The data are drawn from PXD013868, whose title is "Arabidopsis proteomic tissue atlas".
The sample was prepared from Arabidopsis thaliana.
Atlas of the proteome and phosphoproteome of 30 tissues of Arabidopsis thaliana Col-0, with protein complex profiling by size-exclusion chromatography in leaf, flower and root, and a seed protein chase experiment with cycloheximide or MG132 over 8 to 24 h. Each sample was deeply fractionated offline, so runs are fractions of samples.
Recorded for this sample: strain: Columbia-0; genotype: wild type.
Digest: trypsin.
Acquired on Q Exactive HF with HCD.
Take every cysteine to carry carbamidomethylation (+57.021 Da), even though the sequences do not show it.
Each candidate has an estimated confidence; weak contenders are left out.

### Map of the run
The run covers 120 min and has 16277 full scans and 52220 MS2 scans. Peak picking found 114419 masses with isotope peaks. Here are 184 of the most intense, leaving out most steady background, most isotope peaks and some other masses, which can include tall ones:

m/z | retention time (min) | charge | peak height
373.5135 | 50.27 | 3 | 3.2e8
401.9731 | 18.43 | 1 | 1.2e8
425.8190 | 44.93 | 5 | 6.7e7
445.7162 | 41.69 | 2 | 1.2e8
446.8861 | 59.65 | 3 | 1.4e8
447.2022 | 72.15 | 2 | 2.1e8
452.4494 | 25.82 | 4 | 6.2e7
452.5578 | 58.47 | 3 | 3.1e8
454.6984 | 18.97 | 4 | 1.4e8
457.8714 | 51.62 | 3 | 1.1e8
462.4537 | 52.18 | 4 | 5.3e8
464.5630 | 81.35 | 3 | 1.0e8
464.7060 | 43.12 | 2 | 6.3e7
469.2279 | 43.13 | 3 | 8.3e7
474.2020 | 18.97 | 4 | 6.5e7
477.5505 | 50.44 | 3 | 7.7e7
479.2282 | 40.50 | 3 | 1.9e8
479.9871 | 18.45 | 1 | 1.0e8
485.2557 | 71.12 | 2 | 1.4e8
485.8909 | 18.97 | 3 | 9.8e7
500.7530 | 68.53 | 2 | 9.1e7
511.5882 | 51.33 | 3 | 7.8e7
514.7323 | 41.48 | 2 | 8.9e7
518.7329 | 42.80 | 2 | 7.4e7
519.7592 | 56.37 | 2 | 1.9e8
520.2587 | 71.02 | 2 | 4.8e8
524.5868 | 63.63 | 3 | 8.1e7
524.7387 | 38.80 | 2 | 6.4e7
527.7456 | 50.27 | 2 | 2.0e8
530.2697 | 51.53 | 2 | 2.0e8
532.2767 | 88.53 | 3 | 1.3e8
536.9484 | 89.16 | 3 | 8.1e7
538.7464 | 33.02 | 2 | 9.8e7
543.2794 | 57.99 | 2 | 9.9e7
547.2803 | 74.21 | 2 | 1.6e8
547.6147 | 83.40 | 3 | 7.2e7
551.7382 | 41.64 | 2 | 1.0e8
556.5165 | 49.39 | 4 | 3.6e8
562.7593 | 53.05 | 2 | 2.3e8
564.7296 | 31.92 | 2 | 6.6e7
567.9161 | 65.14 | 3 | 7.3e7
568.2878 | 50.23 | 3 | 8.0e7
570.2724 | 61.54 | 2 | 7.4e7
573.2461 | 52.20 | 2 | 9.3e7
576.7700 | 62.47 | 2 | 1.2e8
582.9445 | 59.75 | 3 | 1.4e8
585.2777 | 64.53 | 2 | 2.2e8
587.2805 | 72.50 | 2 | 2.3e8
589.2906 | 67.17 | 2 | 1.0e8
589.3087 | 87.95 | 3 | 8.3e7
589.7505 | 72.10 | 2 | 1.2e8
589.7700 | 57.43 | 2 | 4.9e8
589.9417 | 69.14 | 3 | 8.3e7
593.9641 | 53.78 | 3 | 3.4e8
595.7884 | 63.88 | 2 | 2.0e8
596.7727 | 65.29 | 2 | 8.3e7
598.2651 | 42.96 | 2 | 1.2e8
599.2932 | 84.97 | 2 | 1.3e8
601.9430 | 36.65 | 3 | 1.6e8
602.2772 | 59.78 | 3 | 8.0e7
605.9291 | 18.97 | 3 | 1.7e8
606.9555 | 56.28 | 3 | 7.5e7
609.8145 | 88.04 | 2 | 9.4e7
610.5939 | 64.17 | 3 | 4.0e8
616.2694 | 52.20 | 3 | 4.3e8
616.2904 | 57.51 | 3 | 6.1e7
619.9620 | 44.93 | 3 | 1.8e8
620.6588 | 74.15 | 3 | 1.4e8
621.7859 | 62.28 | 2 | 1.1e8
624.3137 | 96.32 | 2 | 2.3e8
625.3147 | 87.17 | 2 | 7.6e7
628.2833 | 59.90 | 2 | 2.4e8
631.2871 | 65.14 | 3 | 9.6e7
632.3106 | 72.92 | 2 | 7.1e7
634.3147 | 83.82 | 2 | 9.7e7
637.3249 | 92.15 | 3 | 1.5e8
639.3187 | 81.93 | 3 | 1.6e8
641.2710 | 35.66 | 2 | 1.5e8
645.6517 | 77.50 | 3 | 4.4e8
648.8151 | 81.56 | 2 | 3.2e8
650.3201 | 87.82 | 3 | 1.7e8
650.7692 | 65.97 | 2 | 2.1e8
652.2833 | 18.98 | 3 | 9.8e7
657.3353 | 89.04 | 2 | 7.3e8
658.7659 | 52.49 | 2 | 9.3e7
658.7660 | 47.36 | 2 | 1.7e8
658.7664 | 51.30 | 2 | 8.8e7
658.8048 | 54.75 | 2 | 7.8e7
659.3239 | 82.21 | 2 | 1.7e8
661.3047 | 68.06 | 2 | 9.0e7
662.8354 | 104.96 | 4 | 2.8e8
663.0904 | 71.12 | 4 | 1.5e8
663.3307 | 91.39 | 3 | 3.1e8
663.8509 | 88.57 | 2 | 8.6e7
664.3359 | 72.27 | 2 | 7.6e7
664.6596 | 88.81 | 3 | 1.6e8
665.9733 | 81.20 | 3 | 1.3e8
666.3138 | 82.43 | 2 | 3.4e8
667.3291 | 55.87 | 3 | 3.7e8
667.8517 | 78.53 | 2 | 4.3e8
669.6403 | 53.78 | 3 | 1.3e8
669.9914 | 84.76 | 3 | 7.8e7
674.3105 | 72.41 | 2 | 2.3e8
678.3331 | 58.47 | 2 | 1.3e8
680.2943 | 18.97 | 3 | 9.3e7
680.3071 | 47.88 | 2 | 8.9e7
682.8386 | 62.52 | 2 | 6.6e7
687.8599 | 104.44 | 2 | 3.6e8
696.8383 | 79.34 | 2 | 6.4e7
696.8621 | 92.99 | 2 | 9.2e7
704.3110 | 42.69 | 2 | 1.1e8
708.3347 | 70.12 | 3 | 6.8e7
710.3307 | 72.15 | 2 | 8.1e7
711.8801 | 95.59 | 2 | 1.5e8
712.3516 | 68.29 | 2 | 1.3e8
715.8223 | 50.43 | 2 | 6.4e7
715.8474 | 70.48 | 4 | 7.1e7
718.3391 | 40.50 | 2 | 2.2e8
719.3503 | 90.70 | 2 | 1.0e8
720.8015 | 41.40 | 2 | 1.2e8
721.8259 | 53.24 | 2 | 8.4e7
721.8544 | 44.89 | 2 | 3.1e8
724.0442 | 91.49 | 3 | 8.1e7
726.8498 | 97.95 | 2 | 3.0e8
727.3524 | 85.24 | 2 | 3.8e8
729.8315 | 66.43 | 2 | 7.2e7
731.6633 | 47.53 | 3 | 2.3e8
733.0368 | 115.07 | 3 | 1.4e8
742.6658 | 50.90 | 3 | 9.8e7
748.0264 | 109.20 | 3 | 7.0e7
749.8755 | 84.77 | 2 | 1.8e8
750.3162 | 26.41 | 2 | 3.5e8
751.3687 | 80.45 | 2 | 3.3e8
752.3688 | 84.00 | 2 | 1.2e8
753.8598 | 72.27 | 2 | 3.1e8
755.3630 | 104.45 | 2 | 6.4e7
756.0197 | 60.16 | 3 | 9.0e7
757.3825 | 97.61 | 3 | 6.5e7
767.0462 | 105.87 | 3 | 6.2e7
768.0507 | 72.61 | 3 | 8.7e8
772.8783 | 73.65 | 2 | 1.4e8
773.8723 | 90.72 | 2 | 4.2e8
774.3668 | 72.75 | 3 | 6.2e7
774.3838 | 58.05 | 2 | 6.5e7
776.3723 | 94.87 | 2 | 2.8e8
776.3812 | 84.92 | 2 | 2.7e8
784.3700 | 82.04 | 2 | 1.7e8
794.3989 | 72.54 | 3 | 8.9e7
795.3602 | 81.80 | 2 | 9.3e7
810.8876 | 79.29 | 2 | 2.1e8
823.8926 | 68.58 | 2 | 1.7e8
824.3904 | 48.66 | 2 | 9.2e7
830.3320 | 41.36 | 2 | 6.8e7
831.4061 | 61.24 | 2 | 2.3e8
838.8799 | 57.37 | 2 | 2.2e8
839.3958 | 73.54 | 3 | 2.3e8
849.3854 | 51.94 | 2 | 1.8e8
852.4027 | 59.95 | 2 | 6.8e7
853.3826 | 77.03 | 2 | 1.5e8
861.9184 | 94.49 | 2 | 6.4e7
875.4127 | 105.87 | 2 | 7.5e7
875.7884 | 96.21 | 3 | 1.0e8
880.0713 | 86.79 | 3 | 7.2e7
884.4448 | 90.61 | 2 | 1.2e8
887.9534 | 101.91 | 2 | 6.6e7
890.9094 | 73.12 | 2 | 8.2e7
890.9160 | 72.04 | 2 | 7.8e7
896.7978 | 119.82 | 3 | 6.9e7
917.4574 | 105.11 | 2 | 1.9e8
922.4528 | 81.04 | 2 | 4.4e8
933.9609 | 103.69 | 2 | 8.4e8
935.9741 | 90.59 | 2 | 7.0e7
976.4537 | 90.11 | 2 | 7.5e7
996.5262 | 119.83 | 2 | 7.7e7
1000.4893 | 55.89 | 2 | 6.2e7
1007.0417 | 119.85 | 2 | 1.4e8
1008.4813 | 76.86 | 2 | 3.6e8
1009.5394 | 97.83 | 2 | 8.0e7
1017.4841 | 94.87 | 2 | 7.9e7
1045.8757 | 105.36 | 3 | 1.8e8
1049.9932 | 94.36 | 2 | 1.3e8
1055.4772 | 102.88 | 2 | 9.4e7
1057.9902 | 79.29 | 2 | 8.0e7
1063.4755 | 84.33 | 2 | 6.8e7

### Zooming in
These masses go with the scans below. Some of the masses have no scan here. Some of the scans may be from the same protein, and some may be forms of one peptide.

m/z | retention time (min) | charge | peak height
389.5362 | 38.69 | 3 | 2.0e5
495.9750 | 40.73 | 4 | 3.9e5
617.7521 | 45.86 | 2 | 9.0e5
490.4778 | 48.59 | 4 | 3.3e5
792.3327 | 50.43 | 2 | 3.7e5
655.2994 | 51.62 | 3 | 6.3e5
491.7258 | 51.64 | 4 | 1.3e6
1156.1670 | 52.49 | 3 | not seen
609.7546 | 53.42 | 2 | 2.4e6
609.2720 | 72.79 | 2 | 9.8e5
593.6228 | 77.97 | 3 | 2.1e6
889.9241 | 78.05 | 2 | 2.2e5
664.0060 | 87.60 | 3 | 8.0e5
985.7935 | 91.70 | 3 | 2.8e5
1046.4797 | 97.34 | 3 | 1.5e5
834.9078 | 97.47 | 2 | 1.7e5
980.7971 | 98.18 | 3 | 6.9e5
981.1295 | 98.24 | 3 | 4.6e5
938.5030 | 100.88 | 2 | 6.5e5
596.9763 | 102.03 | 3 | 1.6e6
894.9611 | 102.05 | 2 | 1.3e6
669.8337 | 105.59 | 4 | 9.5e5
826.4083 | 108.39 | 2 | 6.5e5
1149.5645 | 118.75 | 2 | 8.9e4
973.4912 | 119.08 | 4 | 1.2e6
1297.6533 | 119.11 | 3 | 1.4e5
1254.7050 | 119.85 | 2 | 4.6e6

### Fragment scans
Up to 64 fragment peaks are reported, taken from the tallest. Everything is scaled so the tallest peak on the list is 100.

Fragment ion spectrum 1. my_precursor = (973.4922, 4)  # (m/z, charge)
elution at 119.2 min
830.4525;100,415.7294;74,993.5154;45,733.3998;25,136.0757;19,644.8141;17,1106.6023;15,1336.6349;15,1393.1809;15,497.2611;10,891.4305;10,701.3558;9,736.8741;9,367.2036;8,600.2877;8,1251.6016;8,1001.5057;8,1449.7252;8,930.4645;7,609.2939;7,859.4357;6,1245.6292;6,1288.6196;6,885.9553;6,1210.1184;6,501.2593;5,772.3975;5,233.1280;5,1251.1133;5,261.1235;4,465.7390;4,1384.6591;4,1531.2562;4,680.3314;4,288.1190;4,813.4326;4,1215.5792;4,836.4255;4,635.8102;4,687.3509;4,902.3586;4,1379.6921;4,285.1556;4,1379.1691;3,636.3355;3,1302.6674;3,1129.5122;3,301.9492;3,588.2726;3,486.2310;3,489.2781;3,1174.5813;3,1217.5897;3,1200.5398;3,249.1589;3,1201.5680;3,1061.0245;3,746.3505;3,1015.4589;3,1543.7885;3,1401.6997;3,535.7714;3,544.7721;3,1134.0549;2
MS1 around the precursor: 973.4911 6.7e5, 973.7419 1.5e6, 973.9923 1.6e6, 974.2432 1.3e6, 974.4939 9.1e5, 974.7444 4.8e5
Interpreted peaks: {"489.2781": "y4", "733.3998": "y6", "367.2036": "y6++", "830.4525": "y7", "415.7294": "y7++", "993.5154": "y8", "497.2611": "y8++", "1106.6023": "y9", "1061.0245": "y18++", "1174.5813": "y20++", "1210.1184": "y21++", "1245.6292": "y22++", "486.2310": "b4", "746.3505": "b6", "859.4357": "b7", "930.4645": "b8", "465.7390": "b8++", "1001.5057": "b9", "501.2593": "b9++", "544.7721": "b10++", "1217.5897": "b11", "609.2939": "b11++", "1288.6196": "b12", "644.8141": "b12++", "1401.6997": "b13", "701.3558": "b13++", "736.8741": "b14++", "1543.7885": "b15", "772.3975": "b15++", "836.4255": "b16++", "885.9553": "b17++", "1134.0549": "b21++", "1215.5792": "b22++", "1251.1133": "b23++", "1336.6349": "b25++", "891.4305": "b25+++", "1393.1809": "b26++", "1449.7252": "b27++", "1531.2562": "b28++", "813.4326": "y7-NH3", "535.7714": "b10-H2O++", "600.2877": "b11-H2O++", "635.8102": "b12-H2O++", "233.1280": "internal YP-CO", "261.1235": "internal YP", "285.1556": "internal NGL", "288.1190": "internal ASE", "136.0757": "Imm-Y"}
Proposed sequence: VRDDM[Oxidation]LLAASEALAAQVTEEHYANGLIYPPFSNIR
ID confidence: 99%
Other possibilities: nothing close
From: NADP-dependent malic enzyme 2 (NADP-ME2, Q9LYG3)

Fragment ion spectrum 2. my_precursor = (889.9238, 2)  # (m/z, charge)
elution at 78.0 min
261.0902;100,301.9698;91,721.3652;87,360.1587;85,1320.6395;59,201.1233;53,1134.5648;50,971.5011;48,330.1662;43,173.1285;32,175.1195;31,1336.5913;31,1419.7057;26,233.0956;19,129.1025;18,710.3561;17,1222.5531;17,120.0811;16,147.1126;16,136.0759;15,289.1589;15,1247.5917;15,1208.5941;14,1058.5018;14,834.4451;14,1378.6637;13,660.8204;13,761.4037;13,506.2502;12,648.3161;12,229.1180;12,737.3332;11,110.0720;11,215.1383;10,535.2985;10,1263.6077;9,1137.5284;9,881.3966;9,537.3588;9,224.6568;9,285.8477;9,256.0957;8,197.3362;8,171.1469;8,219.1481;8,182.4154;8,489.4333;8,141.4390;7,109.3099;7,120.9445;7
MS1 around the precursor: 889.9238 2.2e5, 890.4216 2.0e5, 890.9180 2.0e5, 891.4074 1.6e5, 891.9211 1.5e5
Interpreted peaks: {"175.1195": "y1", "289.1589": "y2", "535.2985": "y4", "721.3652": "y6", "834.4451": "y7", "971.5011": "y8", "1134.5648": "y9", "1263.6077": "y10", "1320.6395": "y11", "660.8204": "y11++", "1419.7057": "y12", "710.3561": "y12++", "261.0902": "b2", "360.1587": "b3", "1058.5018": "b9", "233.0956": "a2", "201.1233": "internal EV-CO", "229.1180": "internal EV", "110.0720": "Imm-H", "120.0811": "Imm-F", "136.0759": "Imm-Y"}
Proposed sequence: MEVVGEYHIGEFVNR
ID confidence: 90%
Other possibilities: nothing close
From: DNA damage-binding protein 1b (DDB1B, O49552)

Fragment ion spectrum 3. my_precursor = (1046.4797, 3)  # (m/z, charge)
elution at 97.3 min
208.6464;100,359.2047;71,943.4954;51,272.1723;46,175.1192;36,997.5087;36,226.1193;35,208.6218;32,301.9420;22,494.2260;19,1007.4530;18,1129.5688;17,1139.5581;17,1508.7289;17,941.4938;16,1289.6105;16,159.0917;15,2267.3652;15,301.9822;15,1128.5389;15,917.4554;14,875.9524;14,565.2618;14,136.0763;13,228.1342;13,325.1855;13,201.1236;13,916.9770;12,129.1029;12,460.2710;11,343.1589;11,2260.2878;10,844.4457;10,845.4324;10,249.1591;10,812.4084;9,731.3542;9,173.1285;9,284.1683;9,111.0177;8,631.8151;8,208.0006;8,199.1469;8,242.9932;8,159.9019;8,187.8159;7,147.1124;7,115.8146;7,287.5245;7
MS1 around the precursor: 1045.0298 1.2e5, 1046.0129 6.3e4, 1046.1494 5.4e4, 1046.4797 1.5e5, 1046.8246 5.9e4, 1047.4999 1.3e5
Interpreted peaks: {"175.1192": "y1", "272.1723": "y2", "359.2047": "y3", "997.5087": "y9", "1128.5389": "y10", "731.3542": "b6", "844.4457": "b7", "943.4954": "b8", "1129.5688": "b9", "1289.6105": "b10", "228.1342": "y4-NH3++", "136.0763": "Imm-Y", "159.0917": "Imm-W"}
Proposed sequence: RYPNAEIVWCQEEAM[Oxidation]NMGAFSYISPR picked at isotope +2
ID confidence: 80%
Other possibilities: RYPNAEIVWCQEEAMNM[Oxidation]GAFSYISPR picked at isotope +2 - 5%
Positional isomers that this scan does not fully resolve.
From: 2-oxoglutarate dehydrogenase, mitochondrial (At3g55410, F4IWV2)

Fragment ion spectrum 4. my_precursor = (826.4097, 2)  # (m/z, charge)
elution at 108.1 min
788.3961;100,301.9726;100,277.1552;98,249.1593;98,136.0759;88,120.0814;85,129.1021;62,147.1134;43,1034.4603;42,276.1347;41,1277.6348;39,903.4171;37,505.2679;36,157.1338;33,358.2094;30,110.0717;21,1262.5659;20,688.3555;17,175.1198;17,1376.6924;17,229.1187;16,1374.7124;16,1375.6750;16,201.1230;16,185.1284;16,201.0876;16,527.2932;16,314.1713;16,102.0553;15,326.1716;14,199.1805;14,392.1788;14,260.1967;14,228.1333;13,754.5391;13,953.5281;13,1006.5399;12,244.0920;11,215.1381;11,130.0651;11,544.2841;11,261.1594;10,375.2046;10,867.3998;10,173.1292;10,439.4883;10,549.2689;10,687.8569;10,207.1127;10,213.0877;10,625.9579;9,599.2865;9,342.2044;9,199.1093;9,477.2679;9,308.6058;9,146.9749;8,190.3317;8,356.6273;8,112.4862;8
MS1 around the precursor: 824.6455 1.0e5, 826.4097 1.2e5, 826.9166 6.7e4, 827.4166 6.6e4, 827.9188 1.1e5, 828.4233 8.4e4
Interpreted peaks: {"147.1134": "y1", "549.2689": "y5", "788.3961": "y8", "903.4171": "y9", "1034.4603": "y10", "1262.5659": "y12", "1375.6750": "y13", "277.1552": "b2", "505.2679": "b4", "129.1021": "y1-H2O", "249.1593": "a2", "477.2679": "a4", "342.2044": "internal LID", "136.0759": "Imm-Y"}
Proposed sequence: YLIDLMDPAAGMVDK
ID confidence: 99%
Other possibilities: nothing close
From: U-box domain-containing protein 4 (PUB4, O22193)

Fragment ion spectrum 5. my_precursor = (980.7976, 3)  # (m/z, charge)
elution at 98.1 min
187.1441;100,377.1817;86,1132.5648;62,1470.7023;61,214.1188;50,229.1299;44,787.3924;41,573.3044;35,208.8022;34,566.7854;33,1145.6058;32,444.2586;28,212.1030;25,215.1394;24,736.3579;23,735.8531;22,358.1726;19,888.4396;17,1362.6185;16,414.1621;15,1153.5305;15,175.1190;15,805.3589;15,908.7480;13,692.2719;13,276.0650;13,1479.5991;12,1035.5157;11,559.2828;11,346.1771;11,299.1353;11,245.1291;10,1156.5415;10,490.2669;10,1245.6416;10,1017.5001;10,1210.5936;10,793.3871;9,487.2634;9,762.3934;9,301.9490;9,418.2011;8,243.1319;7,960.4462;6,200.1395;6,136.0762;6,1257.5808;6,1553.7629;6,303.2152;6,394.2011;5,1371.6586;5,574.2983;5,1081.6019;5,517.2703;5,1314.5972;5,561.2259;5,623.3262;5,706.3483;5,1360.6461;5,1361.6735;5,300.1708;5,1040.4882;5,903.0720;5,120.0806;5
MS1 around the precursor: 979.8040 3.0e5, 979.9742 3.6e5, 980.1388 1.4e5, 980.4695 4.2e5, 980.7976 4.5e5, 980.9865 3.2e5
Interpreted peaks: {"175.1190": "y1", "303.2152": "y2", "787.3924": "y6", "394.2011": "y6++", "888.4396": "y7", "1035.5157": "y8", "1132.5648": "y9", "566.7854": "y9++", "1245.6416": "y10", "623.3262": "y10++", "960.4462": "y16++", "1362.6185": "y23++", "908.7480": "y23+++", "215.1394": "b2", "1017.5001": "y8-H2O", "187.1441": "a2", "299.1353": "internal PNS", "346.1771": "internal PFT", "414.1621": "internal PNSD", "692.2719": "internal PNSDFM", "120.0806": "Imm-F"}
Proposed sequence: TIPNSDFMLENGVCDLPFTPEEEKR picked at isotope +2
ID confidence: 85%
Other possibilities: nothing close
From: Ubiquitin carboxyl-terminal hydrolase 10 (UBP10, Q9ZSB5)

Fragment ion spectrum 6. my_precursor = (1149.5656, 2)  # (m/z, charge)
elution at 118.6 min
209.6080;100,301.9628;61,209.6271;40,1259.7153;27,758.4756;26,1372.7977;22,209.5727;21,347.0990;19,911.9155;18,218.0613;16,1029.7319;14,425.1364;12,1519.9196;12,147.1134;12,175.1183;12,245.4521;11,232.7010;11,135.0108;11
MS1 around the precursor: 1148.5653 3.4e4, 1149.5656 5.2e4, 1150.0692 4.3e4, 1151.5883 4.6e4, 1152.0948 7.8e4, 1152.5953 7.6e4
Interpreted peaks: {"147.1134": "y1", "758.4756": "y8", "1259.7153": "y13", "1372.7977": "y14", "218.0613": "b2", "347.0990": "b3"}
Proposed sequence: CGETEDSFISDLSVGLATGVIK
ID confidence: 90%
Other possibilities: nothing close
From: Cytosolic enolase 3 (ENO3, Q9ZW34)

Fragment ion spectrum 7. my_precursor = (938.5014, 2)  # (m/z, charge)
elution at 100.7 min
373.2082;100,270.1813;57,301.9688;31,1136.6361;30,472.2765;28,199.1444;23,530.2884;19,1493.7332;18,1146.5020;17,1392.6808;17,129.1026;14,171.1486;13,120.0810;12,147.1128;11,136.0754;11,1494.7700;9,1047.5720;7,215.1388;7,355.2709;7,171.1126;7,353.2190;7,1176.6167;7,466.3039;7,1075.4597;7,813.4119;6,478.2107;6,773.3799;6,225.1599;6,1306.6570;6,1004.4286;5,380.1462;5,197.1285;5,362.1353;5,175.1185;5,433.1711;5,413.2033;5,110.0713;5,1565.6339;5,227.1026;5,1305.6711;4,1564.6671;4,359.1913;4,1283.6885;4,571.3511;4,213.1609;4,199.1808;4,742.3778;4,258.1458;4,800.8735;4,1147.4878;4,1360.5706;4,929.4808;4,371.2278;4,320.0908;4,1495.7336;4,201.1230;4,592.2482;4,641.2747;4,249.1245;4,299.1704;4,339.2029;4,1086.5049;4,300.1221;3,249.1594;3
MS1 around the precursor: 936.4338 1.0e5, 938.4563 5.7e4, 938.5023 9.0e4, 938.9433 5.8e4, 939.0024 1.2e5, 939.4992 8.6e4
Interpreted peaks: {"147.1128": "y1", "373.2082": "y3", "472.2765": "y4", "1047.5720": "y9", "1176.6167": "y10", "1392.6808": "y12", "1493.7332": "y13", "171.1126": "b2", "270.1813": "b3", "129.1026": "y1-H2O", "258.1458": "y2-H2O", "466.3039": "b5-H2O", "171.1486": "internal VV-CO", "197.1285": "internal VP", "199.1444": "internal VV", "213.1609": "internal VL", "215.1388": "internal LT", "227.1026": "internal PE", "371.2278": "internal GVLT", "120.0810": "Imm-F"}
Proposed sequence: LGVLTSEEFDTLVVPEK
ID confidence: 99%
Other possibilities: nothing close
From: Fumarate hydratase 2 (FUM2, Q9FI53)

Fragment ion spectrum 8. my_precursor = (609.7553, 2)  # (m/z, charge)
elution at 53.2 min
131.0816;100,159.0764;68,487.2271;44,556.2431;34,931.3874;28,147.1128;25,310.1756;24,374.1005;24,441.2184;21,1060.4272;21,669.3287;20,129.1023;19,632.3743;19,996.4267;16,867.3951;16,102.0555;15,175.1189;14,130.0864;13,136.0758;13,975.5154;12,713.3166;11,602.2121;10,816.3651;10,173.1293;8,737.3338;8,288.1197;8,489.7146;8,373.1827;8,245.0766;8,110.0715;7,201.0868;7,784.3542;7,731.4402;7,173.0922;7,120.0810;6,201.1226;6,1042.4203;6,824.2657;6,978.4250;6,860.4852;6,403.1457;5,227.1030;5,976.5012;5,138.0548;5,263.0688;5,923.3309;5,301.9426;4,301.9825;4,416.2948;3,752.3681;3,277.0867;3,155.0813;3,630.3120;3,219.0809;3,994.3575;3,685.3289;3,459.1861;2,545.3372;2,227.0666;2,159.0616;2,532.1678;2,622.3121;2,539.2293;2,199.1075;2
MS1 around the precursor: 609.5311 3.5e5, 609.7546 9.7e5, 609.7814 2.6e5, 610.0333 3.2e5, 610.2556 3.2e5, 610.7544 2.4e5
Interpreted peaks: {"147.1128": "y1", "310.1756": "y2", "441.2184": "y3", "556.2431": "y4", "669.3287": "y5", "816.3651": "y6", "931.3874": "y7", "1060.4272": "y8", "159.0764": "b2", "288.1197": "b3", "403.1457": "b4", "129.1023": "y1-H2O", "130.0864": "y1-NH3", "752.3681": "y6-CH4SO", "867.3951": "y7-CH4SO", "1042.4203": "y8-H2O", "532.1678": "b5-H2O", "131.0816": "a2", "173.0922": "internal AE-CO", "201.0868": "internal AE", "227.0666": "internal ED-H2O", "245.0766": "internal ED", "263.0688": "internal DM[Oxidation]", "102.0555": "Imm-E", "136.0758": "Imm-Y"}
Proposed sequence: SAEDM[Oxidation]IDMYK
ID confidence: 99%
Other possibilities: nothing close
From: Cytosolic enolase 3 (ENO3, Q9ZW34)

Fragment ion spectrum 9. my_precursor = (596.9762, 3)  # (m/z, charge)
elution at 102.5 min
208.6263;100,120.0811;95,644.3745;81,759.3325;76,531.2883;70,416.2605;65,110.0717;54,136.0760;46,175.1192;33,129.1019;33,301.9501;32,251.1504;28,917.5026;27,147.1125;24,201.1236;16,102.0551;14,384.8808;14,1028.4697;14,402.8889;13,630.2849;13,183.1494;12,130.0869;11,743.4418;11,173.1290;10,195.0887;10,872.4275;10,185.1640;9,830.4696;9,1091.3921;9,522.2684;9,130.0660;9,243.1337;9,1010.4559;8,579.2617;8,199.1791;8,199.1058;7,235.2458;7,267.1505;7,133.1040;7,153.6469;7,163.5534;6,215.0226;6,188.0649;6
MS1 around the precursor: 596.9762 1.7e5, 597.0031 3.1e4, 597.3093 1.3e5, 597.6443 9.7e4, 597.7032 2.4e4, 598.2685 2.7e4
Interpreted peaks: {"175.1192": "y1", "416.2605": "y4", "531.2883": "y5", "644.3745": "y6", "743.4418": "y7", "830.4696": "y8", "917.5026": "y9", "251.1504": "b2", "630.2849": "b5", "759.3325": "b6", "872.4275": "b7", "1028.4697": "b9-H2O", "173.1290": "internal LS-CO", "201.1236": "internal LS", "243.1337": "internal EI", "102.0551": "Imm-E", "110.0717": "Imm-H", "136.0760": "Imm-Y"}
Proposed sequence: HLSYEEISSVIDGALR
ID confidence: 99%
Other possibilities: nothing close
From: U-box domain-containing protein 4 (PUB4, O22193)

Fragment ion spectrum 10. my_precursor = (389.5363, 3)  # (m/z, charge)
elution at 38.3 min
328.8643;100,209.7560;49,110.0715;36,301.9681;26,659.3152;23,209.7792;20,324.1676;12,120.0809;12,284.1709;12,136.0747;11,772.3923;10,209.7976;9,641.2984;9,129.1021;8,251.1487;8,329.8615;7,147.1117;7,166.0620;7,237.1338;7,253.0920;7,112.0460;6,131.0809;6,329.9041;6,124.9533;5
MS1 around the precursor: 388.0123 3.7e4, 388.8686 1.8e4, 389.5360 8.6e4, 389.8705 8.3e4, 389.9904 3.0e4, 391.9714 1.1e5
Interpreted peaks: no assignments
Proposed sequence: unknown

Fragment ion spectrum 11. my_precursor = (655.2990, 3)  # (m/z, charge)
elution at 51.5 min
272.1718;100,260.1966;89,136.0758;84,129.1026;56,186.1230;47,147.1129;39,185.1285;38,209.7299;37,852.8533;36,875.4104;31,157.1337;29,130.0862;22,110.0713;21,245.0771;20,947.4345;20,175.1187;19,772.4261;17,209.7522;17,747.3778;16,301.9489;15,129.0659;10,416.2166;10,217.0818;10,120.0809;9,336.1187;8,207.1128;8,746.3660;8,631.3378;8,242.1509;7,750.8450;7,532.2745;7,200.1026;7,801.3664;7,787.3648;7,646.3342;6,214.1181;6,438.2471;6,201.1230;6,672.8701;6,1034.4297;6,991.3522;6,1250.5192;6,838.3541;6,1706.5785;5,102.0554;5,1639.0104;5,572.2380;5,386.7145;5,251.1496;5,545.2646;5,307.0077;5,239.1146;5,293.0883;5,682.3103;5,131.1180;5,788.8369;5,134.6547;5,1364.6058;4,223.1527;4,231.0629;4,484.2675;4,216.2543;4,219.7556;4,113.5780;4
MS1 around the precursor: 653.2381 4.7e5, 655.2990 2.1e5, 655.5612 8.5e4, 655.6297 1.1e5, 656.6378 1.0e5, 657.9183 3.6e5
Interpreted peaks: {"147.1129": "y1", "260.1966": "y2", "1250.5192": "y10", "682.3103": "y11++", "750.8450": "y12++", "801.3664": "y13++", "129.0659": "b2", "200.1026": "b3", "852.8533": "b15++", "129.1026": "y1-H2O", "130.0862": "y1-NH3", "102.0554": "Imm-E", "110.0713": "Imm-H", "136.0758": "Imm-Y"}
Proposed sequence: AGAYTHLMNDEDRDDLK
ID confidence: 99%
Other possibilities: nothing close
From: Inositol oxygenase 2 (MIOX2, O82200)

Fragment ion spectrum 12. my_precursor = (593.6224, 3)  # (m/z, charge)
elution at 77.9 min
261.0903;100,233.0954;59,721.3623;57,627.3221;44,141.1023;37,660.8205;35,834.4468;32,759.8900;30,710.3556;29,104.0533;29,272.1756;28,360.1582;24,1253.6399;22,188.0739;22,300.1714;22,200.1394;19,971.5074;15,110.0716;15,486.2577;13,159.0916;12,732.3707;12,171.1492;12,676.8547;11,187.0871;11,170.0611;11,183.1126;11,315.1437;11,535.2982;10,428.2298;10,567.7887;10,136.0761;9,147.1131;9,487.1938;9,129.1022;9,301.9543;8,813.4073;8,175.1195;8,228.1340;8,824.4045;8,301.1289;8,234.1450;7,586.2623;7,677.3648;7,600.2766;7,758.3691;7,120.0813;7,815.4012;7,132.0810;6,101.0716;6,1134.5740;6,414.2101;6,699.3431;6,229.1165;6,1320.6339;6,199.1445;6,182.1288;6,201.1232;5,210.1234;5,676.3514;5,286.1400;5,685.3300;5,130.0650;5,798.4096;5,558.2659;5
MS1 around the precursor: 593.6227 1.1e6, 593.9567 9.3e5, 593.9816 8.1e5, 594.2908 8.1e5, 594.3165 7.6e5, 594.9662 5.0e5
The same neutral mass as scan 2, in a different charge state and at about the same time. The peaks in common include that scan's y4, y6, y7, y8, y9, y11, y11++ and y12++.
Interpreted peaks: {"175.1195": "y1", "535.2982": "y4", "721.3623": "y6", "834.4468": "y7", "971.5074": "y8", "486.2577": "y8++", "1134.5740": "y9", "567.7887": "y9++", "1320.6339": "y11", "660.8205": "y11++", "710.3556": "y12++", "759.8900": "y13++", "824.4045": "y14++", "261.0903": "b2", "360.1582": "b3", "558.2659": "b10++", "815.4012": "y14-H2O++", "233.0954": "a2", "171.1492": "internal VV-CO", "199.1445": "internal VV", "201.1232": "internal EV-CO", "229.1165": "internal EV", "286.1400": "internal VGE", "301.1289": "internal YH", "487.1938": "internal GEYH", "104.0533": "Imm-M", "110.0716": "Imm-H", "120.0813": "Imm-F", "136.0761": "Imm-Y"}
Proposed sequence: MEVVGEYHIGEFVNR
ID confidence: 99%
Other possibilities: nothing close
From: DNA damage-binding protein 1b (DDB1B, O49552)
Probable co-eluting peptide: LWQVPETLHEEALSK (3+), giving y1 147.1131, y2 234.1450, b2 300.1714, b3 428.2298, y6 676.3514, y7 813.4073, y11 1253.6399

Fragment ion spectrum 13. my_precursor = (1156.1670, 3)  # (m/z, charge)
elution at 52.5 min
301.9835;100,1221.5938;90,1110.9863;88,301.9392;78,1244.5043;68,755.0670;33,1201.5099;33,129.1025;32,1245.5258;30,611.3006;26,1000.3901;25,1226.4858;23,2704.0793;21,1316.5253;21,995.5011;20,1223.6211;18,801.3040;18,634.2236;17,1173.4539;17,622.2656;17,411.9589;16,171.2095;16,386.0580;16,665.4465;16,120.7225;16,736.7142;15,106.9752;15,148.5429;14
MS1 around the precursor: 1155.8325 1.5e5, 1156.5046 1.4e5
Interpreted peaks: no assignments
Proposed sequence: unknown

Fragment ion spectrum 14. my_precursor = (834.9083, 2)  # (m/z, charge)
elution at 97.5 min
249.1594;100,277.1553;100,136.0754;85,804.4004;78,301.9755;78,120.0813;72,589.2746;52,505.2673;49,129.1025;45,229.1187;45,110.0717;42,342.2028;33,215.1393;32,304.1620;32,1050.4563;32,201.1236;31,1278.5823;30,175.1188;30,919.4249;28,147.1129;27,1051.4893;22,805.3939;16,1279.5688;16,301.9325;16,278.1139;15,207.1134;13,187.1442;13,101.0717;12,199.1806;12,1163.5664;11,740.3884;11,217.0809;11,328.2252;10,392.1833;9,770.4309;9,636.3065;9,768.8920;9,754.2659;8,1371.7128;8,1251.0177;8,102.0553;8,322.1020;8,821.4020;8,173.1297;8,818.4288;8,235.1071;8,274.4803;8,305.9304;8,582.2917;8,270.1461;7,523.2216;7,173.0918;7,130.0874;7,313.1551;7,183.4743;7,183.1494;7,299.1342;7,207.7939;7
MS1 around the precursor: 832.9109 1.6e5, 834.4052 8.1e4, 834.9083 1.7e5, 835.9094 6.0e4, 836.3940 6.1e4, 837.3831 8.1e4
Interpreted peaks: {"147.1129": "y1", "636.3065": "y6", "804.4004": "y8", "919.4249": "y9", "1050.4563": "y10", "1163.5664": "y11", "1278.5823": "y12", "277.1553": "b2", "505.2673": "b4", "129.1025": "y1-H2O", "130.0874": "y1-NH3", "249.1594": "a2", "342.2028": "internal LID", "136.0754": "Imm-Y"}
Proposed sequence: YLIDLMDPAAGM[Oxidation]VDK picked at isotope +1
ID confidence: 99%
Other possibilities: nothing close
From: U-box domain-containing protein 4 (PUB4, O22193)

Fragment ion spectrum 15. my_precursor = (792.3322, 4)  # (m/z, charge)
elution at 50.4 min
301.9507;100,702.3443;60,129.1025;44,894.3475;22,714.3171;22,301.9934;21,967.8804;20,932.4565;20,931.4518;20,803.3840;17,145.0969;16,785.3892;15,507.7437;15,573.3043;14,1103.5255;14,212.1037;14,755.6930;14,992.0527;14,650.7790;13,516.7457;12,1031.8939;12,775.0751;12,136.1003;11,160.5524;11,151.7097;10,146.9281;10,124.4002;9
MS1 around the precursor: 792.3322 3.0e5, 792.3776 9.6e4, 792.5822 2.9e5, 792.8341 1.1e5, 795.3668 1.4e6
Interpreted peaks: {"714.3171": "y6", "1031.8939": "y17++", "573.3043": "b5", "702.3443": "b6", "803.3840": "b7", "931.4518": "b8", "516.7457": "b9++", "1103.5255": "b10", "129.1025": "y1-H2O", "785.3892": "b7-H2O", "507.7437": "b9-H2O++", "932.4565": "b8 iso1"}
Proposed sequence: VRSETETQTAEMSTDM[Oxidation]DYSCLNSHNDK picked at isotope +1
ID confidence: 50%
Other possibilities: VRSETETQTAEM[Oxidation]STDMDYSCLNSHNDK picked at isotope +1 - 35%
Positional isomers that this scan does not fully resolve.
From: Ubiquitin carboxyl-terminal hydrolase 10 (UBP10, Q9ZSB5)

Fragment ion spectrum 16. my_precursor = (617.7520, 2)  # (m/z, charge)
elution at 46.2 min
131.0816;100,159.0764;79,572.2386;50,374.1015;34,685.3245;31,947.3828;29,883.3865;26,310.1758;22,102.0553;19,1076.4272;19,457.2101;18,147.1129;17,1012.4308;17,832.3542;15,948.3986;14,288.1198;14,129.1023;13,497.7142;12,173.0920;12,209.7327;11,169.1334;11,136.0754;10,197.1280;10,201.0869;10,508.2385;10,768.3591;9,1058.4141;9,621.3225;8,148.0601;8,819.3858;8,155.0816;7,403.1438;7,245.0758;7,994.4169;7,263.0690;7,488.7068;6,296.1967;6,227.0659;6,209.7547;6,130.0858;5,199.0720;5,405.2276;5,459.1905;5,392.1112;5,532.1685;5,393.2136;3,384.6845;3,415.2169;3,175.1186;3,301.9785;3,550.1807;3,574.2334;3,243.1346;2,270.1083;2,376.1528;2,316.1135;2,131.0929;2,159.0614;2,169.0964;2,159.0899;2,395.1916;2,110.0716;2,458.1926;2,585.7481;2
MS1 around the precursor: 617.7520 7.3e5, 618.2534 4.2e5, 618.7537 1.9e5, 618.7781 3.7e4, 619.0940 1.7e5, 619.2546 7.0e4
Against scan 8, this peptide measures about 15.99 Da heavier. Shared peaks include scan 8's b2, b3, b4, y1 and y2. Moved by the same mass: that scan's y3 to 457.2101, y4 to 572.2386, y5 to 685.3245, y6 to 832.3542, y7 to 947.3828.
Interpreted peaks: {"147.1129": "y1", "310.1758": "y2", "457.2101": "y3", "572.2386": "y4", "685.3245": "y5", "832.3542": "y6", "947.3828": "y7", "1076.4272": "y8", "574.2334": "y9++", "159.0764": "b2", "288.1198": "b3", "403.1438": "b4", "550.1807": "b5", "129.1023": "y1-H2O", "130.0858": "y1-NH3", "393.2136": "y3-CH4SO", "508.2385": "y4-CH4SO", "621.3225": "y5-CH4SO", "768.3591": "y6-CH4SO", "883.3865": "y7-CH4SO", "1012.4308": "y8-CH4SO", "1058.4141": "y8-H2O", "270.1083": "b3-H2O", "532.1685": "b5-H2O", "131.0816": "a2", "585.7481": "p-CH4SO++", "173.0920": "internal AE-CO", "201.0869": "internal AE", "227.0659": "internal ED-H2O", "245.0758": "internal ED", "263.0690": "internal DM[Oxidation]", "316.1135": "internal AED", "374.1015": "internal EDM[Oxidation]-H2O", "376.1528": "internal DM[Oxidation]I", "392.1112": "internal EDM[Oxidation]", "102.0553": "Imm-E", "136.0754": "Imm-Y"}
Proposed sequence: SAEDM[Oxidation]IDM[Oxidation]YK
ID confidence: 99%
Other possibilities: nothing close
From: Cytosolic enolase 3 (ENO3, Q9ZW34)

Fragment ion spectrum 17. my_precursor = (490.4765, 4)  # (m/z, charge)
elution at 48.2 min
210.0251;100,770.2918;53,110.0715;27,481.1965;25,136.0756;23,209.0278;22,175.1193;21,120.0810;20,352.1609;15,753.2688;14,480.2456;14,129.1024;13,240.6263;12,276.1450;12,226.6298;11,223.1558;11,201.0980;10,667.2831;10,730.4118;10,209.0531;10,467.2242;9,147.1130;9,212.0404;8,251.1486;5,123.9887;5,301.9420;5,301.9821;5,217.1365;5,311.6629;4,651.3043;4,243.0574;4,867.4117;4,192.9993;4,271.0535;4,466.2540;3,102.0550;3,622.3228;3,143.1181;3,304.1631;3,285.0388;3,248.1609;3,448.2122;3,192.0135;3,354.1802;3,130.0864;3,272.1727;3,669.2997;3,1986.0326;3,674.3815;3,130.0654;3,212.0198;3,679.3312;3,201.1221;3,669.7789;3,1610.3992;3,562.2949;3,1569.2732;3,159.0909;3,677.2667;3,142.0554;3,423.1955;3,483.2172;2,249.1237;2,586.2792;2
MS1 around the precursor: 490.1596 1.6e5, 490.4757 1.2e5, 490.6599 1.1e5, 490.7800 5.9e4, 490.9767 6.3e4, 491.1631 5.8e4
Interpreted peaks: {"147.1130": "y1", "423.1955": "y3", "651.3043": "y5", "669.2997": "y11++", "480.2456": "b3", "240.6263": "b3++", "276.1450": "b4++", "622.3228": "b5", "311.6629": "b5++", "586.2792": "b10++", "129.1024": "y1-H2O", "130.0864": "y1-NH3", "102.0550": "Imm-E", "110.0715": "Imm-H", "120.0810": "Imm-F", "159.0909": "Imm-W"}
Proposed sequence: RWHAAFTEDGHLDM[Oxidation]EK
ID confidence: 90%
Other possibilities: nothing close
From: Ypt/Rab-GAP domain of gyp1p superfamily protein (At2g20440, F4IVD6)

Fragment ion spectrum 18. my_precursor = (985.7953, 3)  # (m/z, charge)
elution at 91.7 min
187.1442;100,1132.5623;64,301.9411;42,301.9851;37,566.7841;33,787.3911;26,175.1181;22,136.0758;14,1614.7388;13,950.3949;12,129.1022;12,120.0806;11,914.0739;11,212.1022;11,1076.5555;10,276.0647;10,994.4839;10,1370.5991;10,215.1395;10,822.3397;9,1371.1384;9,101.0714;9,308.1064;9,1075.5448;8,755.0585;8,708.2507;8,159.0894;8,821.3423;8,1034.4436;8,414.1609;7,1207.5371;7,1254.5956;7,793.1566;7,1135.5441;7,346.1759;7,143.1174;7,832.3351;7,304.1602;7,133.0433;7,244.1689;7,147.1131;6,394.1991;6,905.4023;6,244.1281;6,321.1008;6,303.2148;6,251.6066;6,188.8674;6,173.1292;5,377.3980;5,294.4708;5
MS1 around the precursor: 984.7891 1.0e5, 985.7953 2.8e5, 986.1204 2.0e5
Interpreted peaks: {"175.1181": "y1", "303.2148": "y2", "787.3911": "y6", "394.1991": "y6++", "1132.5623": "y9", "566.7841": "y9++", "1370.5991": "y23++", "914.0739": "y23+++", "215.1395": "b2", "187.1442": "a2", "212.1022": "internal PN", "276.0647": "internal CD", "346.1759": "internal PFT", "414.1609": "internal PNSD", "120.0806": "Imm-F", "133.0433": "Imm-C(cam)"}
Proposed sequence: TIPNSDFM[Oxidation]LENGVCDLPFTPEEEKR picked at isotope +1
ID confidence: 55%
Other possibilities: nothing close
From: Ubiquitin carboxyl-terminal hydrolase 10 (UBP10, Q9ZSB5), if the peptide is right

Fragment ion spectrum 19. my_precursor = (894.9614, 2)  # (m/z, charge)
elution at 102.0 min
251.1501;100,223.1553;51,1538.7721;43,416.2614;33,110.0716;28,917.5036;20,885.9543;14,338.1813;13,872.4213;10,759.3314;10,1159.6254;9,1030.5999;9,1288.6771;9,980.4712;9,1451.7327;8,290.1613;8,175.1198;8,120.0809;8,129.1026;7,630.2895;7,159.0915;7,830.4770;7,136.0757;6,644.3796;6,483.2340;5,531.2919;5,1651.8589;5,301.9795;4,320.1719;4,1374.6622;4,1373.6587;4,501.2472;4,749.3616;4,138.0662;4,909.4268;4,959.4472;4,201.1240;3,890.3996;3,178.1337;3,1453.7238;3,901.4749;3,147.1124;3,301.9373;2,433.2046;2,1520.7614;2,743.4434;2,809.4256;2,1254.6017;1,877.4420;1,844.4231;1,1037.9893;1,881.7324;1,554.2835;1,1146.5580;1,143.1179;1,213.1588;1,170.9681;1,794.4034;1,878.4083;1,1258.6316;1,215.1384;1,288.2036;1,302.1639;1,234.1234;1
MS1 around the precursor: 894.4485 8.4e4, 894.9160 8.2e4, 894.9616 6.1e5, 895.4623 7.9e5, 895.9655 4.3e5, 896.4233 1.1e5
The same neutral mass as scan 9, at another charge and at about the same time. Shared peaks include scan 9's b7, y1, y4, y5, y6, y7, y8 and y9.
Interpreted peaks: {"175.1198": "y1", "288.2036": "y2", "416.2614": "y4", "531.2919": "y5", "644.3796": "y6", "743.4434": "y7", "830.4770": "y8", "917.5036": "y9", "1030.5999": "y10", "1159.6254": "y11", "1288.6771": "y12", "1451.7327": "y13", "1538.7721": "y14", "1651.8589": "y15", "251.1501": "b2", "338.1813": "b3", "501.2472": "b4", "630.2895": "b5", "759.3314": "b6", "872.4213": "b7", "959.4472": "b8", "1258.6316": "b11", "1373.6587": "b12", "1520.7614": "y14-H2O", "320.1719": "b3-H2O", "483.2340": "b4-H2O", "223.1553": "a2", "844.4231": "a7", "885.9543": "p-H2O++", "201.1240": "internal LS", "213.1588": "internal VI", "110.0716": "Imm-H", "136.0757": "Imm-Y", "1374.6622": "b12 iso1"}
Proposed sequence: HLSYEEISSVIDGALR
ID confidence: 99%
Other possibilities: nothing close
From: U-box domain-containing protein 4 (PUB4, O22193)

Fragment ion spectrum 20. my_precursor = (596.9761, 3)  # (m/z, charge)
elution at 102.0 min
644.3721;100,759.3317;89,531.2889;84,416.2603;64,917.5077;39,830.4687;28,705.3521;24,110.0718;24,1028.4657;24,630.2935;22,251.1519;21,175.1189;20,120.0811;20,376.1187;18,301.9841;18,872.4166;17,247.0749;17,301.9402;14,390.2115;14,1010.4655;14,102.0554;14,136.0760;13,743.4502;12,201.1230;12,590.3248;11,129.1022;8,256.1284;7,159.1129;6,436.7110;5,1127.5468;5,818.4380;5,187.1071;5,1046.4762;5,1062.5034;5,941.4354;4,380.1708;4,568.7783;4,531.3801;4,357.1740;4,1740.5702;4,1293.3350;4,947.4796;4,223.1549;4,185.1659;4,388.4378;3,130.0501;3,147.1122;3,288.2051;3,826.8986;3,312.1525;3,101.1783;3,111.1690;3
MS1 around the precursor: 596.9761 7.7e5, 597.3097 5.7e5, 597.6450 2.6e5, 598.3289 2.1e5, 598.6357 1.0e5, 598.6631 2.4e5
The same precursor as scan 9. The peaks in common include scan 9's b7, y1, y4, y5, y6, y7, y8 and y9.
Interpreted peaks: {"175.1189": "y1", "288.2051": "y2", "416.2603": "y4", "531.2889": "y5", "644.3721": "y6", "743.4502": "y7", "830.4687": "y8", "917.5077": "y9", "251.1519": "b2", "630.2935": "b5", "759.3317": "b6", "380.1708": "b6++", "872.4166": "b7", "436.7110": "b7++", "1046.4762": "b9", "941.4354": "b8-H2O", "1028.4657": "b9-H2O", "1127.5468": "b10-H2O", "223.1549": "a2", "159.1129": "internal SV-CO", "187.1071": "internal SV", "201.1230": "internal LS", "102.0554": "Imm-E", "110.0718": "Imm-H", "136.0760": "Imm-Y"}
Proposed sequence: HLSYEEISSVIDGALR
ID confidence: 99%
Other possibilities: nothing close
From: U-box domain-containing protein 4 (PUB4, O22193)

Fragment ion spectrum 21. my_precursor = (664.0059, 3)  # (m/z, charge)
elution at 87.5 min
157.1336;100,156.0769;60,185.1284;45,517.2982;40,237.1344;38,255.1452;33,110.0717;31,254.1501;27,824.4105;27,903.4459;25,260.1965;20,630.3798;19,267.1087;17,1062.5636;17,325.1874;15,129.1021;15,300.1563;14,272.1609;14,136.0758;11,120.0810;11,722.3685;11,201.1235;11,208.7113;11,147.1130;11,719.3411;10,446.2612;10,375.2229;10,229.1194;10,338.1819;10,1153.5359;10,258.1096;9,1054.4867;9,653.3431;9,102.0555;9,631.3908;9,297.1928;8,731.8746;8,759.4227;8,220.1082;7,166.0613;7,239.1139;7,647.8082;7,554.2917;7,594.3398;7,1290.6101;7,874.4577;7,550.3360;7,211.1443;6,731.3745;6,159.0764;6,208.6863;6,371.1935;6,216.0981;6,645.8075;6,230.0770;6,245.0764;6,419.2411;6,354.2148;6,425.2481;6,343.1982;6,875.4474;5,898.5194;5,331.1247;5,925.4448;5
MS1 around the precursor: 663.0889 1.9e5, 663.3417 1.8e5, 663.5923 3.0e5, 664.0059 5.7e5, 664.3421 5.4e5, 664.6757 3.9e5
Interpreted peaks: {"156.0769": "y1", "255.1452": "y2", "354.2148": "y3", "425.2481": "y4", "554.2917": "y5", "1054.4867": "y10", "1290.6101": "y12", "645.8075": "y12++", "719.3411": "y13++", "824.4105": "y15++", "903.4459": "y17++", "185.1284": "b2", "272.1609": "b3", "343.1982": "b4", "237.1344": "y2-H2O", "254.1501": "b3-H2O", "325.1874": "b4-H2O", "157.1336": "a2", "159.0764": "internal SA", "201.1235": "internal LS", "211.1443": "internal PI", "229.1194": "internal VE", "300.1563": "internal VEA", "594.3398": "internal PIFHV", "102.0555": "Imm-E", "110.0717": "Imm-H", "120.0810": "Imm-F"}
Proposed sequence: ALSAPIFHVNGDDVEAVVH
ID confidence: 99%
Other possibilities: nothing close
From: 2-oxoglutarate dehydrogenase, mitochondrial (At3g55410, F4IWV2)

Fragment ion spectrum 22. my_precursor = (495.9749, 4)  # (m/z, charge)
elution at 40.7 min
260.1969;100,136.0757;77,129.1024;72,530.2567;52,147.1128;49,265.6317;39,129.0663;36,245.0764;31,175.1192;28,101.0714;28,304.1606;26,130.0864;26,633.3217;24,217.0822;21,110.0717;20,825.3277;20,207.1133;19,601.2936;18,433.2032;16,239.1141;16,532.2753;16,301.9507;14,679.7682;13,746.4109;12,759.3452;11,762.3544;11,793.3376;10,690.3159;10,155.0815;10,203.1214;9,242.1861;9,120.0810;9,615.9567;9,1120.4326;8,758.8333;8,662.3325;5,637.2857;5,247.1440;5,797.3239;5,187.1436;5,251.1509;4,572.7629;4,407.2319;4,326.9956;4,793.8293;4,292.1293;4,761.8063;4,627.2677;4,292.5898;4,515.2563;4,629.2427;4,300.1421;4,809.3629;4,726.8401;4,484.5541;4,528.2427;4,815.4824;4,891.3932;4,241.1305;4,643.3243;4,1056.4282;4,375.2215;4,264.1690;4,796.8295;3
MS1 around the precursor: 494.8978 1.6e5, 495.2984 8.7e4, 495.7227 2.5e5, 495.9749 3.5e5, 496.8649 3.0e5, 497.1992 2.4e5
Interpreted peaks: {"147.1128": "y1", "260.1969": "y2", "375.2215": "y3", "690.3159": "y11++", "758.8333": "y12++", "809.3629": "y13++", "129.0663": "b2", "129.1024": "y1-H2O", "130.0864": "y1-NH3", "242.1861": "y2-H2O", "726.8401": "y12-CH4SO++", "292.1293": "b6-H2O++", "101.0714": "a2", "110.0717": "Imm-H", "136.0757": "Imm-Y"}
Proposed sequence: AGAYTHLM[Oxidation]NDEDRDDLK picked at isotope +1
ID confidence: 90%
Other possibilities: nothing close
From: Inositol oxygenase 2 (MIOX2, O82200)

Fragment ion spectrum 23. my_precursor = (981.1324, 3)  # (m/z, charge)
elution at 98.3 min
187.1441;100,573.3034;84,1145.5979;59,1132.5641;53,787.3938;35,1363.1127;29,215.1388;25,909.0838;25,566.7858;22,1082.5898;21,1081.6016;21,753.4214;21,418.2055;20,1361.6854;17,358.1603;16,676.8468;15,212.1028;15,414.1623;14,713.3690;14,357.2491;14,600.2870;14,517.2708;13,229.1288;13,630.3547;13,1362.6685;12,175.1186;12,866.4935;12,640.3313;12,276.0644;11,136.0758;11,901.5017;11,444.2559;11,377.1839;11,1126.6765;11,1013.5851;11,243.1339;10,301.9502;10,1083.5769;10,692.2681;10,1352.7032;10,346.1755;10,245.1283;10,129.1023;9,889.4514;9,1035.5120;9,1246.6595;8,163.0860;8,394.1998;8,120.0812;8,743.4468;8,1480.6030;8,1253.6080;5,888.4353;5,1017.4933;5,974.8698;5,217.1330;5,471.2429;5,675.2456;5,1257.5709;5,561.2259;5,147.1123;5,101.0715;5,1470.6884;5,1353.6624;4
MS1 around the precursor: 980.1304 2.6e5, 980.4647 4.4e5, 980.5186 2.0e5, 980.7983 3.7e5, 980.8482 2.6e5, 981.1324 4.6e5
Interpreted peaks: {"175.1186": "y1", "787.3938": "y6", "394.1998": "y6++", "888.4353": "y7", "1035.5120": "y8", "1132.5641": "y9", "566.7858": "y9++", "1257.5709": "y21++", "1363.1127": "y23++", "215.1388": "b2", "187.1441": "a2", "346.1755": "internal PFT", "358.1603": "internal LEN[Deamidated]", "414.1623": "internal PNSD", "692.2681": "internal PNSDFM", "120.0812": "Imm-F"}
Proposed sequence: TIPNSDFMLEN[Deamidated]GVCDLPFTPEEEKR picked at isotope +2
ID confidence: 80%
Other possibilities: TIPNSDFMLENGVCDLPFTPEEEKR picked at isotope +3 - 10%
The extra dalton could be deamidation or an isotope peak.
From: Ubiquitin carboxyl-terminal hydrolase 10 (UBP10, Q9ZSB5)

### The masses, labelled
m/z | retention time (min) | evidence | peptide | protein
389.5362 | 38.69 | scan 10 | unlabelled | -
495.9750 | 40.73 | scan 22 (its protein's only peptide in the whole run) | AGAYTHLM[Oxidation]NDEDRDDLK picked at isotope +1 | MIOX2 (rests on one peptide)
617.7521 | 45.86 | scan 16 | SAEDM[Oxidation]IDM[Oxidation]YK | ENO3
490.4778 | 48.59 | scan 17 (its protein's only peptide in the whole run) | RWHAAFTEDGHLDM[Oxidation]EK | Ypt/Rab-GAP domain of gyp1p superfamily protein (F4IVD6) (rests on one peptide)
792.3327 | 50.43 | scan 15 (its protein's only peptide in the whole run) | VRSETETQTAEMSTDM[Oxidation]DYSCLNSHNDK picked at isotope +1 (site uncertain) | UBP10 (rests on one peptide)
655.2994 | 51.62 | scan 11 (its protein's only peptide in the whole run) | AGAYTHLMNDEDRDDLK | MIOX2 (rests on one peptide)
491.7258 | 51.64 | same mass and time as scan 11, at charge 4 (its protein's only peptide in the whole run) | AGAYTHLMNDEDRDDLK | MIOX2 (rests on one peptide)
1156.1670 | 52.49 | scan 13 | unlabelled | -
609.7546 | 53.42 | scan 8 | SAEDM[Oxidation]IDMYK | ENO3
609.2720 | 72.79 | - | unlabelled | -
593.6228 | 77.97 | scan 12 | MEVVGEYHIGEFVNR | DDB1B
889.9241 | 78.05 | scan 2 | MEVVGEYHIGEFVNR | DDB1B
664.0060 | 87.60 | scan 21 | ALSAPIFHVNGDDVEAVVH | 2-oxoglutarate dehydrogenase, mitochondrial (F4IWV2)
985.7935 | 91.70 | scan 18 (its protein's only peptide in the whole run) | TIPNSDFM[Oxidation]LENGVCDLPFTPEEEKR picked at isotope +1 (uncertain) | UBP10, if the peptide is right (rests on one peptide)
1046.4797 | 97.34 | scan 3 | RYPNAEIVWCQEEAM[Oxidation]NMGAFSYISPR picked at isotope +2 (site uncertain) | 2-oxoglutarate dehydrogenase, mitochondrial (F4IWV2)
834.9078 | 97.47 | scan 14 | YLIDLMDPAAGM[Oxidation]VDK picked at isotope +1 | PUB4
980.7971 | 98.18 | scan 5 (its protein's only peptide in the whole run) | TIPNSDFMLENGVCDLPFTPEEEKR picked at isotope +2 | UBP10 (rests on one peptide)
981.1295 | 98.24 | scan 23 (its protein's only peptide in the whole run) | TIPNSDFMLEN[Deamidated]GVCDLPFTPEEEKR picked at isotope +2 (uncertain) | UBP10 (rests on one peptide)
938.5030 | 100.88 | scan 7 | LGVLTSEEFDTLVVPEK | FUM2
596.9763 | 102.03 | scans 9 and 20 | HLSYEEISSVIDGALR | PUB4
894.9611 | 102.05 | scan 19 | HLSYEEISSVIDGALR | PUB4
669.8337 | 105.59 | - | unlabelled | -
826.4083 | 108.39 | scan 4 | YLIDLMDPAAGMVDK | PUB4
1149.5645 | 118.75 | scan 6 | CGETEDSFISDLSVGLATGVIK | ENO3
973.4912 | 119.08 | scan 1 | VRDDM[Oxidation]LLAASEALAAQVTEEHYANGLIYPPFSNIR | NADP-ME2
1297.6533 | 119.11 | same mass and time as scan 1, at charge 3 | VRDDM[Oxidation]LLAASEALAAQVTEEHYANGLIYPPFSNIR | NADP-ME2
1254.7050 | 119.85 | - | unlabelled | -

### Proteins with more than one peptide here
- Scans 3 and 21: 2 peptides of 2-oxoglutarate dehydrogenase, mitochondrial (At3g55410, F4IWV2). These scans cover residues 455-473 and 939-964 of its 1017 residues.
- Scans 4, 9, 14, 19 and 20: 2 peptides of U-box domain-containing protein 4 (PUB4, O22193). These scans cover residues 134-149 and 710-724 of its 826 residues.
- Scans 5, 15 and 23: 2 peptides of Ubiquitin carboxyl-terminal hydrolase 10 (UBP10, Q9ZSB5). These scans cover residues 2-26 and 895-921 of its 923 residues. Scan 18 may belong here too.
- Scans 6, 8 and 16: 2 peptides of Cytosolic enolase 3 (ENO3, Q9ZW34). These scans cover residues 315-324 and 416-437 of its 475 residues.